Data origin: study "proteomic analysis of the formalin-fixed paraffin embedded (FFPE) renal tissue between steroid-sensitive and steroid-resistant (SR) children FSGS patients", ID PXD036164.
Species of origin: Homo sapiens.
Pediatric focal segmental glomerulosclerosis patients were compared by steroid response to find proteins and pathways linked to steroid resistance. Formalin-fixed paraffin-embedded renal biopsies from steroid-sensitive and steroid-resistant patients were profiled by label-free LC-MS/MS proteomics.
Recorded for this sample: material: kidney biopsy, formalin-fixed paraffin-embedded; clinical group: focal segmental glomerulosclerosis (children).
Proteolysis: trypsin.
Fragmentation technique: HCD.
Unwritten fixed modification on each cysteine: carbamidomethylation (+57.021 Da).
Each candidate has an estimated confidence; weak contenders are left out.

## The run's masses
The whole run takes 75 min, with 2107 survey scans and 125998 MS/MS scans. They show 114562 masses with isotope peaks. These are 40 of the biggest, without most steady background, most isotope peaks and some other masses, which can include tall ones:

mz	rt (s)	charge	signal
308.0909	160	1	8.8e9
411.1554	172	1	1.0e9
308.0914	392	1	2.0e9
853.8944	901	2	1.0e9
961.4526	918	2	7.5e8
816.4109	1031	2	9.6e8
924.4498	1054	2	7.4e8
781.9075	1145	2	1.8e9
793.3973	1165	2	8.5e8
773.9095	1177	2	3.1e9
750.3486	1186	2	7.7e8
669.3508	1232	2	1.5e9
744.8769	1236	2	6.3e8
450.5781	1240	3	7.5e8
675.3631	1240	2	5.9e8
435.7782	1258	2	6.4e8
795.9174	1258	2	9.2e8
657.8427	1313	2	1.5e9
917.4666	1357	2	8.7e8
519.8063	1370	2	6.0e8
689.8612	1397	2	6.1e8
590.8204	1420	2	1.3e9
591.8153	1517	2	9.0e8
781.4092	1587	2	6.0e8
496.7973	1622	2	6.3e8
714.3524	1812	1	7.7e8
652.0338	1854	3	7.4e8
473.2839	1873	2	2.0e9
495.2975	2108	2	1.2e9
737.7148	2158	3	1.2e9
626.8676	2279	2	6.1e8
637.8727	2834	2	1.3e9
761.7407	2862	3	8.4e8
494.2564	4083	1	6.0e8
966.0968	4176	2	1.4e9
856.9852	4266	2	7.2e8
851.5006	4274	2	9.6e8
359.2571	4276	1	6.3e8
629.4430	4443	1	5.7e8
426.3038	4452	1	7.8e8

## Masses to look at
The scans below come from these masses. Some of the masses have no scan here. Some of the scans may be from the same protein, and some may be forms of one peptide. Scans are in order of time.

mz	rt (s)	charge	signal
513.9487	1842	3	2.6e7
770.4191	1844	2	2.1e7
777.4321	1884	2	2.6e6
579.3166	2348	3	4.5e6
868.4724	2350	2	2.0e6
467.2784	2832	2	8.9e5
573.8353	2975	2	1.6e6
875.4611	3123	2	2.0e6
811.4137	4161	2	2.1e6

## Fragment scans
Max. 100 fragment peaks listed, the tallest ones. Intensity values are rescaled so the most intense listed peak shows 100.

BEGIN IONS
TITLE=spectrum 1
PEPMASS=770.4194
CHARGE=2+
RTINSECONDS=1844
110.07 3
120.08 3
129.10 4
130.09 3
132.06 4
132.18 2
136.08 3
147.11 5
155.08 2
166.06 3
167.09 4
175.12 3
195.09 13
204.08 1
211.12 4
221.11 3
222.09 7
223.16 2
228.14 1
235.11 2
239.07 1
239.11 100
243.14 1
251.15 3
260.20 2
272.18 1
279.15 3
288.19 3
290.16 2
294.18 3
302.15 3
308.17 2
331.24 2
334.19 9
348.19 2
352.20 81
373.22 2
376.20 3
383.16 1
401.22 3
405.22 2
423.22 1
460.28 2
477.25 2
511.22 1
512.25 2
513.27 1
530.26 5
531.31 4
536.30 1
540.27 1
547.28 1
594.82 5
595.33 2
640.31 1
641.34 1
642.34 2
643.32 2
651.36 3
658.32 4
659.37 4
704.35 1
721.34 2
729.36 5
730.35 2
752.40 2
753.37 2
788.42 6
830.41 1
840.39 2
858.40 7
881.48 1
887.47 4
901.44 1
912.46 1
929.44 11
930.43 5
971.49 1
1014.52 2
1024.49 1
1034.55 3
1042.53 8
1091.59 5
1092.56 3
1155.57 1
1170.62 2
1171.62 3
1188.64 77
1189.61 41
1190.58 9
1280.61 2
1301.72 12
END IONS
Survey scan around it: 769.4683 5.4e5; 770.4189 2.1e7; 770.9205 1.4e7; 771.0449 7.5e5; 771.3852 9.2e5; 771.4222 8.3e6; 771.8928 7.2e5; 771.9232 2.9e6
Candidates, best first:
1) THLPGFVEQAEALK (prob. 99%)
From: Peroxiredoxin-5, mitochondrial (PRDX5, P30044)
Interpreted peaks: imm(H) = 110.07 | imm(F) = 120.08 | y1-H2O = 129.10 | y1-NH3 = 130.09 | y1 = 147.11 | int. PG = 155.08 | a2 = 211.12 | b2-H2O = 221.11 | int. HL-CO = 223.16 | b2 = 239.11 | int. HL = 251.15 | y2 = 260.20 | y3 = 331.24 | b3-H2O = 334.19 | b3 = 352.20 | int. PGFV = 401.22 | y4 = 460.28 | int. PGFVE = 530.26 | y5 = 531.31 | y11 2+ = 594.82 | y6-NH3 = 642.34 | y12 2+ = 651.36 | int. PGFVEQ = 658.32 | y6 = 659.37 | b7 = 752.40 | y7 = 788.42 | y8 = 887.47 | y9 = 1034.55 | y10 = 1091.59 | y11-H2O = 1170.62 | y11-NH3 = 1171.62 | y11 = 1188.64 | b12 = 1280.61 | y12 = 1301.72

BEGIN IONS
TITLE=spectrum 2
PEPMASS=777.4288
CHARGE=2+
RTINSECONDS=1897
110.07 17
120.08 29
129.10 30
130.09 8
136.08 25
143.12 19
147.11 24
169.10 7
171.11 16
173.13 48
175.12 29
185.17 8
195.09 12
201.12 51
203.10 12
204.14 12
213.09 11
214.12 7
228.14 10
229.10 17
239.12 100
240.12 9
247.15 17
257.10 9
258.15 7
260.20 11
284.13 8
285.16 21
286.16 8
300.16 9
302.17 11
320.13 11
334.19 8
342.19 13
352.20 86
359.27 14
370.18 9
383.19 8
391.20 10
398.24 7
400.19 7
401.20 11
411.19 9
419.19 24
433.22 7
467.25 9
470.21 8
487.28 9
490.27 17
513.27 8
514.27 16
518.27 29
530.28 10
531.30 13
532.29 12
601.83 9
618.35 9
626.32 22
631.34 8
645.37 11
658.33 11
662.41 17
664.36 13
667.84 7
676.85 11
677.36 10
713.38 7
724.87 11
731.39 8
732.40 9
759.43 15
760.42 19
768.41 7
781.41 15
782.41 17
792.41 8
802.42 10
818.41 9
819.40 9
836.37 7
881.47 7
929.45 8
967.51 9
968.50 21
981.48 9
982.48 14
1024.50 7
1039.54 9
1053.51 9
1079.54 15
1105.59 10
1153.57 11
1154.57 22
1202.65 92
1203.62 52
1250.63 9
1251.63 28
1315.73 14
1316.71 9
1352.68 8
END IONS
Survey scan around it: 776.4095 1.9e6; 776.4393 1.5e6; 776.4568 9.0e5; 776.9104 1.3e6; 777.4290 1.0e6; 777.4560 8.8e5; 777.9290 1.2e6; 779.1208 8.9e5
Compared with scan 1, this peptide measures about 14.02 Da heavier. Shared peaks include that scan's b2, b3, y1 and y2. Moved by the same mass, divided by the ion's charge: that scan's y7 to 802.42, y10 to 1105.59, y11 to 1202.65, y11 2+ to 601.83, y12 to 1315.73.
Candidates, best first:
1) THLPGFVEQAE(+14.02)ALK (prob. 70%)
2) THLPGFVE(+14.02)QAEALK (prob. 15%)
3) something else (prob. 15%)
The peaks do not settle the modification site.
From: Peroxiredoxin-5, mitochondrial (PRDX5, P30044)
Interpreted peaks, taking the likeliest candidate: imm(H) = 110.07 | imm(F) = 120.08 | y1-H2O = 129.10 | y1-NH3 = 130.09 | y1 = 147.11 | b2 = 239.12 | y2 = 260.20 | b3-H2O = 334.19 | b3 = 352.20 | y11 2+ = 601.83 | prec-H2O 2+ = 768.41 | y7 = 802.42 | b8 = 881.47 | y10 = 1105.59 | y11 = 1202.65 | y12 = 1315.73

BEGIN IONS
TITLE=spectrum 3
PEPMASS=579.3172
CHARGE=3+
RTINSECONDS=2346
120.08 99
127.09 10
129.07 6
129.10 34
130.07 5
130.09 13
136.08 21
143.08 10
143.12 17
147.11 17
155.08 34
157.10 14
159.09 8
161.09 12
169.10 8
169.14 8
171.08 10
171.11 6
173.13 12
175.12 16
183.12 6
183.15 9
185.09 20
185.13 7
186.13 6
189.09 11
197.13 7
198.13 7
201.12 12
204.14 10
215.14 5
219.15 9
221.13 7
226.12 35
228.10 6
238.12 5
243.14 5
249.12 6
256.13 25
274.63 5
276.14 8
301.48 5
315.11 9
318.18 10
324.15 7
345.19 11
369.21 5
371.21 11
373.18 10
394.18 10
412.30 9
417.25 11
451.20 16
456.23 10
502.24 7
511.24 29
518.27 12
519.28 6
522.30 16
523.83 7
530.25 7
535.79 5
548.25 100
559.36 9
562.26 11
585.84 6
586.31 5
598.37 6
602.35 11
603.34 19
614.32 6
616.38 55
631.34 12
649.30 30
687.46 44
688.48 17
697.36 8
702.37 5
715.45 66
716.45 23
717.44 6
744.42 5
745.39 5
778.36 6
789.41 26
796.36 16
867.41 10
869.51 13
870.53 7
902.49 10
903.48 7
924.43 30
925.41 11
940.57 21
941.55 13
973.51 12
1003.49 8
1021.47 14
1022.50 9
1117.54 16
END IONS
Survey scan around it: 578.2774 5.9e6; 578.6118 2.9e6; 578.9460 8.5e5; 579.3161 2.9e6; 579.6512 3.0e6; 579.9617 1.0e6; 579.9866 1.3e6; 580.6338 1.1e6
Candidates, best first:
1) K(+14.02)GVLFGVPGAFTPGCSK (prob. 85%)
2) something else (prob. 15%)
From: Peroxiredoxin-5, mitochondrial (PRDX5, P30044)
Interpreted peaks: imm(F) = 120.08 | int. PG-CO = 127.09 | int. GA = 129.07 | y1-H2O = 129.10 | y1-NH3 = 130.09 | y1 = 147.11 | int. PG = 155.08 | int. GV = 157.10 | int. VP-CO = 169.14 | b2-NH3 = 183.12 | int. VP = 197.13 | int. PGA = 226.12 | int. TPG-H2O = 238.12 | int. FT = 249.12 | int. TPG = 256.13 | y5 2+ = 274.63 | int. GAF = 276.14 | int. PGC = 315.11 | int. LFG = 318.18 | y3 = 394.18 | b4 = 412.30 | int. GVLF = 417.25 | y4 = 451.20 | y10-H2O 2+ = 502.24 | y10 2+ = 511.24 | y5 = 548.25 | b5 = 559.36 | b12-H2O 2+ = 585.84 | b6-H2O = 598.37 | b6 = 616.38 | y6 = 649.30 | a7 = 687.46 | b7 = 715.45 | y7-H2O = 778.36 | y7 = 796.36 | y8 = 867.41 | y9 = 924.43 | b10 = 940.57 | y10 = 1021.47

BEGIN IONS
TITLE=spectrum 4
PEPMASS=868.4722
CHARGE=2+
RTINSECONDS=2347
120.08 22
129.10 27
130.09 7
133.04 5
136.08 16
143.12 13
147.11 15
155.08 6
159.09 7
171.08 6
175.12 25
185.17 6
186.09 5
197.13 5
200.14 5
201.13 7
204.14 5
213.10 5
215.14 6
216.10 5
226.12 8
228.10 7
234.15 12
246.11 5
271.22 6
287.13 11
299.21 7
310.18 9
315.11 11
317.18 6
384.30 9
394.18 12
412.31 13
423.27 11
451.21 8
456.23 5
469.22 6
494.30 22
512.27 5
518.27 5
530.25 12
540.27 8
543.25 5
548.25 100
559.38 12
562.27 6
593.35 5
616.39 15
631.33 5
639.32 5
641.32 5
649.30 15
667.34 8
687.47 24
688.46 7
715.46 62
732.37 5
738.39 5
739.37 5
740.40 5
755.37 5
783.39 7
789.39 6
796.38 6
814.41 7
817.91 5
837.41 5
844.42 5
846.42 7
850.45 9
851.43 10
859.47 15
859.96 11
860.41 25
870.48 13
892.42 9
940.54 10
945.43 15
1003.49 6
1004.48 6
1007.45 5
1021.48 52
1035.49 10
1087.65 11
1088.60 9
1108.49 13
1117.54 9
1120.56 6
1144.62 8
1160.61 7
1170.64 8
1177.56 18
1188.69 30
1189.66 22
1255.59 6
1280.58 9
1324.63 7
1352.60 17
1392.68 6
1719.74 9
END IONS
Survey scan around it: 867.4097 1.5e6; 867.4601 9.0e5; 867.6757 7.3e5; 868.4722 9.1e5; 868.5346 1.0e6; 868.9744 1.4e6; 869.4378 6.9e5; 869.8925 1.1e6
The same neutral mass as scan 3, at another charge and at about the same time. Recurring here: that scan's b7, y1, y3, y4, y5, y6, y7 and y10.
Candidates, best first:
1) K(+14.02)GVLFGVPGAFTPGCSK (prob. 90%)
From: Peroxiredoxin-5, mitochondrial (PRDX5, P30044)
Interpreted peaks: imm(F) = 120.08 | y1-H2O = 129.10 | y1-NH3 = 130.09 | imm(C(cam)) = 133.04 | y1 = 147.11 | b2 = 200.14 | int. PGA = 226.12 | y2 = 234.15 | a3 = 271.22 | b3 = 299.21 | y3 = 394.18 | y4 = 451.21 | y5-H2O = 530.25 | y5 = 548.25 | b6 = 616.39 | y6 = 649.30 | a7 = 687.47 | b7 = 715.46 | y7 = 796.38 | prec-H2O 2+ = 859.47 | prec-NH3 2+ = 859.96 | y10-H2O = 1003.49 | y10-H2O isotope = 1004.48 | y10 = 1021.48 | b11 = 1087.65 | y11 = 1120.56 | y12 = 1177.56 | b12 = 1188.69 | y13 = 1324.63

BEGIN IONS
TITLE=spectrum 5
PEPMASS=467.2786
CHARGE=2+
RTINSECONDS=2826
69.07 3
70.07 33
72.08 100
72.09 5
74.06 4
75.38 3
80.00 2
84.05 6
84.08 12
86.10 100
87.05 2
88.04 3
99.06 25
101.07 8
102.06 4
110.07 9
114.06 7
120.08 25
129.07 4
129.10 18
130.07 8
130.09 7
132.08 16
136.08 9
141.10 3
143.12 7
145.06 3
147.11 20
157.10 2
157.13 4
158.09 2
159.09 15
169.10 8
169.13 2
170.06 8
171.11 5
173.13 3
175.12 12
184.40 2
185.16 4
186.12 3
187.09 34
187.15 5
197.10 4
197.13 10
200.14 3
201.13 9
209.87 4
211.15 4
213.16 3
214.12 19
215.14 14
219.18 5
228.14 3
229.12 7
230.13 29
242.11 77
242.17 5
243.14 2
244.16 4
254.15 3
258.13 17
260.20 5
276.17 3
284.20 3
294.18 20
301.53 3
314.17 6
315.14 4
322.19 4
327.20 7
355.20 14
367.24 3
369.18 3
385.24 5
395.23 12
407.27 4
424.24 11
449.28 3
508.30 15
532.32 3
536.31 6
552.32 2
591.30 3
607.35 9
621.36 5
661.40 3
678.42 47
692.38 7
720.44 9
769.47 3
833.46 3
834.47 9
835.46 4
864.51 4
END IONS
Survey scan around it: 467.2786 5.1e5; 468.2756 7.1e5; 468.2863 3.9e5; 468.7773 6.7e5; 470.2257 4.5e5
Candidates, best first:
1) VNLAELFK (prob. 99%)
From: Peroxiredoxin-5, mitochondrial (PRDX5, P30044)
Interpreted peaks: imm(V) = 72.08 | imm(E-H2O) = 84.05 | imm(K-NH3) = 84.08 | imm(L/I) = 86.10 | imm(N) = 87.05 | imm(E) = 102.06 | imm(F) = 120.08 | y1-H2O = 129.10 | y1-NH3 = 130.09 | y1 = 147.11 | a2 = 186.12 | b2 = 214.12 | y2 = 294.18 | int. LAE = 314.17 | b3 = 327.20 | y3 = 407.27 | y4 = 536.31 | y5 = 607.35 | y6 = 720.44 | y7 = 834.47

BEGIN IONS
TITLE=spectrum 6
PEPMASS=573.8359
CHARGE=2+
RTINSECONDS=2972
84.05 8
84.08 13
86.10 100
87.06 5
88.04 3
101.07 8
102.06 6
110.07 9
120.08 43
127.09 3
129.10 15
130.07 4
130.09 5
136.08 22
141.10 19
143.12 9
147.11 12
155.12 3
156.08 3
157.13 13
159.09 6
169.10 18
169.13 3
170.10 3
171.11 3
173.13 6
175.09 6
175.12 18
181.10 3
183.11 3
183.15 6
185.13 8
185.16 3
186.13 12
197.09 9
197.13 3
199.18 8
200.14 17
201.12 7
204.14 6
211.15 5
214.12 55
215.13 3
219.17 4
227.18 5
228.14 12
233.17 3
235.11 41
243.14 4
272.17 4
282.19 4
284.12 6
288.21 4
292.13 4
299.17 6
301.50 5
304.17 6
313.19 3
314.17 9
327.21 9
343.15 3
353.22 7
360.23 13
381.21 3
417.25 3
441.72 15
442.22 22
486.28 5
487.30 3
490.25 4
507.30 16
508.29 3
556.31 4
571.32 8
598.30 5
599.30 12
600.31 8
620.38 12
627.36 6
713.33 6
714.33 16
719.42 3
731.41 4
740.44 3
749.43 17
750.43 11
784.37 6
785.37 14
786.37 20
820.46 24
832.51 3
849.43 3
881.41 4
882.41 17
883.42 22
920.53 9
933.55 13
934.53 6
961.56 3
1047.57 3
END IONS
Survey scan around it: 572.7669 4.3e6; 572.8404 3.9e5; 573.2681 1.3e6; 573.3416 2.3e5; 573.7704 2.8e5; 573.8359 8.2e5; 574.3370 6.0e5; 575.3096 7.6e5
Relative to scan 5, the neutral mass is about 213.11 Da heavier. Recurring here: that scan's b2, b3 and y1. Shifted by that mass: scan 5's y2 to 507.30 (y4 here), y3 to 620.38 (y5 here), y4 to 749.43 (y6 here), y5 to 820.46 (y7 here), y6 to 933.55 (y8 here).
Candidates, best first:
1) VNLAELFK(+27.99)GK (prob. 90%)
From: Peroxiredoxin-5, mitochondrial (PRDX5, P30044)
Interpreted peaks: imm(E-H2O) = 84.05 | imm(K-NH3) = 84.08 | imm(L/I) = 86.10 | imm(N) = 87.06 | imm(E) = 102.06 | imm(F) = 120.08 | y1-H2O = 129.10 | y1-NH3 = 130.09 | y1 = 147.11 | a2 = 186.13 | b2-NH3 = 197.09 | y2 = 204.14 | b2 = 214.12 | int. NLA = 299.17 | int. LAE = 314.17 | b3 = 327.21 | y3 = 360.23 | y4 = 507.30 | y5 = 620.38 | y6-H2O = 731.41 | y6 = 749.43 | y7 = 820.46 | y8 = 933.55

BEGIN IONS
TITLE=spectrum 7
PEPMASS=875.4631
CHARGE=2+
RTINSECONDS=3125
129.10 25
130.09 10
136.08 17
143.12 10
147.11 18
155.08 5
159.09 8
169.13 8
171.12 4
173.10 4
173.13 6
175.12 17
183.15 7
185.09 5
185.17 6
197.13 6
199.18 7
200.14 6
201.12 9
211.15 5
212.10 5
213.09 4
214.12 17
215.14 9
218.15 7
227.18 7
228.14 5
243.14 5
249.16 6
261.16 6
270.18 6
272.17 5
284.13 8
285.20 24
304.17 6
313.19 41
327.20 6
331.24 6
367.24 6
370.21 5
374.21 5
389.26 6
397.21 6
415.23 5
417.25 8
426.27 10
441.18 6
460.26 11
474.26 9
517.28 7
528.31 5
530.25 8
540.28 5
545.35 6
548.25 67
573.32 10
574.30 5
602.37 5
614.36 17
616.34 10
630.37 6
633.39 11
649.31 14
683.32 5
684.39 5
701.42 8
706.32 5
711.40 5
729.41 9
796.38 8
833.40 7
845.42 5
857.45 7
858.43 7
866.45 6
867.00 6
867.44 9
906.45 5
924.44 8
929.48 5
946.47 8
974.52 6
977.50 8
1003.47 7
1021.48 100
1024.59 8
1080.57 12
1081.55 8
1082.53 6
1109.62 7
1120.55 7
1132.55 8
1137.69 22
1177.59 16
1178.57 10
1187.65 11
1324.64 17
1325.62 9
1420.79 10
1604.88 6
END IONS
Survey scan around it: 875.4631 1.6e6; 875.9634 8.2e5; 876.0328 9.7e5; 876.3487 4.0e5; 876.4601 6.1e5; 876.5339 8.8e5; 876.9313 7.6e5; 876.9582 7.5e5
Compared with scan 4, this peptide measures about 13.98 Da heavier. Recurring here: scan 4's y1, y5, y6, y7, y10, y11 and y13. Shifted by that mass: scan 4's b2 to 214.12, b3 to 313.19, b6 to 630.37.
Candidates, best first:
1) K(+27.99)GVLFGVPGAFTPGCSK (prob. 90%)
From: Peroxiredoxin-5, mitochondrial (PRDX5, P30044)
Interpreted peaks: a1 = 129.10 | y1-NH3 = 130.09 | y1 = 147.11 | b2 = 214.12 | int. GVL = 270.18 | a3 = 285.20 | int. FGV = 304.17 | b3 = 313.19 | b4 = 426.27 | y5-H2O = 530.25 | y5 = 548.25 | a6 = 602.37 | b6 = 630.37 | y6 = 649.31 | y7 = 796.38 | prec-H2O 2+ = 866.45 | y9 = 924.44 | y10-H2O = 1003.47 | y10 = 1021.48 | y11 = 1120.55 | y12 = 1177.59 | y13 = 1324.64

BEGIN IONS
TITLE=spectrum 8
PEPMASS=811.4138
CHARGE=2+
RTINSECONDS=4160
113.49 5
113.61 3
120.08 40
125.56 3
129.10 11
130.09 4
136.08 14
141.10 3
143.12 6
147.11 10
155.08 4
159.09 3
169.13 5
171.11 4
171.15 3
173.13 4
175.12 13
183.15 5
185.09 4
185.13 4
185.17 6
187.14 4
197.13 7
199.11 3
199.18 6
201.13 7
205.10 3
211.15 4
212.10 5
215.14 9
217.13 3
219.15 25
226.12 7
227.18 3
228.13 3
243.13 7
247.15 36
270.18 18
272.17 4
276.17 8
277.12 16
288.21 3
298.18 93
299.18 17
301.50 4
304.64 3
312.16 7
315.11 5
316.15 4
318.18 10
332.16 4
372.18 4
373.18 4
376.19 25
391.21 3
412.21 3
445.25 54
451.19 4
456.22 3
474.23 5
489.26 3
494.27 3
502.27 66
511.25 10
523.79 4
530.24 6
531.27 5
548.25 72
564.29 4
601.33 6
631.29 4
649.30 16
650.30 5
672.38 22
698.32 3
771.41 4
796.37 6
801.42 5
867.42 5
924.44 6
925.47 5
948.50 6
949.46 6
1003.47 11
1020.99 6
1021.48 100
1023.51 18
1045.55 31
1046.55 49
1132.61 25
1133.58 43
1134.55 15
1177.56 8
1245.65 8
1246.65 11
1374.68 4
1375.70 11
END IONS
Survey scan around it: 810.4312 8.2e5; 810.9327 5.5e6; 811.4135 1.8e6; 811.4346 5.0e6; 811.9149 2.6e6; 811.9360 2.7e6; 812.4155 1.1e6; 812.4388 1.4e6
Against scan 7, the neutral mass is about 128.10 Da lighter. Recurring here: scan 7's y1, y5, y6, y7, y9 and y10. Shifted by that mass: scan 7's b3 to 185.09 (b2 here), b4 to 298.18 (b3 here), b6 to 502.27 (b5 here).
Candidates, best first:
1) (+27.99)-GVLFGVPGAFTPGCSK (prob. 90%)
From: Peroxiredoxin-5, mitochondrial (PRDX5, P30044)
Interpreted peaks: imm(F) = 120.08 | y1-H2O = 129.10 | y1-NH3 = 130.09 | y1 = 147.11 | int. PG = 155.08 | int. VP-CO = 169.13 | int. TP-CO = 171.11 | b2 = 185.09 | int. VP = 197.13 | int. TP = 199.11 | int. FG = 205.10 | int. PGA = 226.12 | a3 = 270.18 | b3 = 298.18 | int. LFG = 318.18 | b4 = 445.25 | y4 = 451.19 | b5 = 502.27 | y10 2+ = 511.25 | y5-H2O = 530.24 | y5 = 548.25 | b6 = 601.33 | y6-H2O = 631.29 | y6 = 649.30 | y7 = 796.37 | y8 = 867.42 | y9 = 924.44 | y10-H2O = 1003.47 | y10 = 1021.48 | y12 = 1177.56

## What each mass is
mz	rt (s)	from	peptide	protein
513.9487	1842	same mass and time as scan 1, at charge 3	THLPGFVEQAEALK	PRDX5
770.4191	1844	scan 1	THLPGFVEQAEALK	PRDX5
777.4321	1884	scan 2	THLPGFVEQAE(+14.02)ALK (site uncertain)	PRDX5
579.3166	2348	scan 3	K(+14.02)GVLFGVPGAFTPGCSK	PRDX5
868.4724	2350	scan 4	K(+14.02)GVLFGVPGAFTPGCSK	PRDX5
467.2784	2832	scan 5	VNLAELFK	PRDX5
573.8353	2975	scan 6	VNLAELFK(+27.99)GK	PRDX5
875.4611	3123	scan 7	K(+27.99)GVLFGVPGAFTPGCSK	PRDX5
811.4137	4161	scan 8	(+27.99)-GVLFGVPGAFTPGCSK	PRDX5

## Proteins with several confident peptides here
- Scans 1, 2, 3, 4, 5, 6, 7 and 8: 5 peptides of Peroxiredoxin-5, mitochondrial (PRDX5, P30044). These scans cover residues 76-116 of its 214 residues.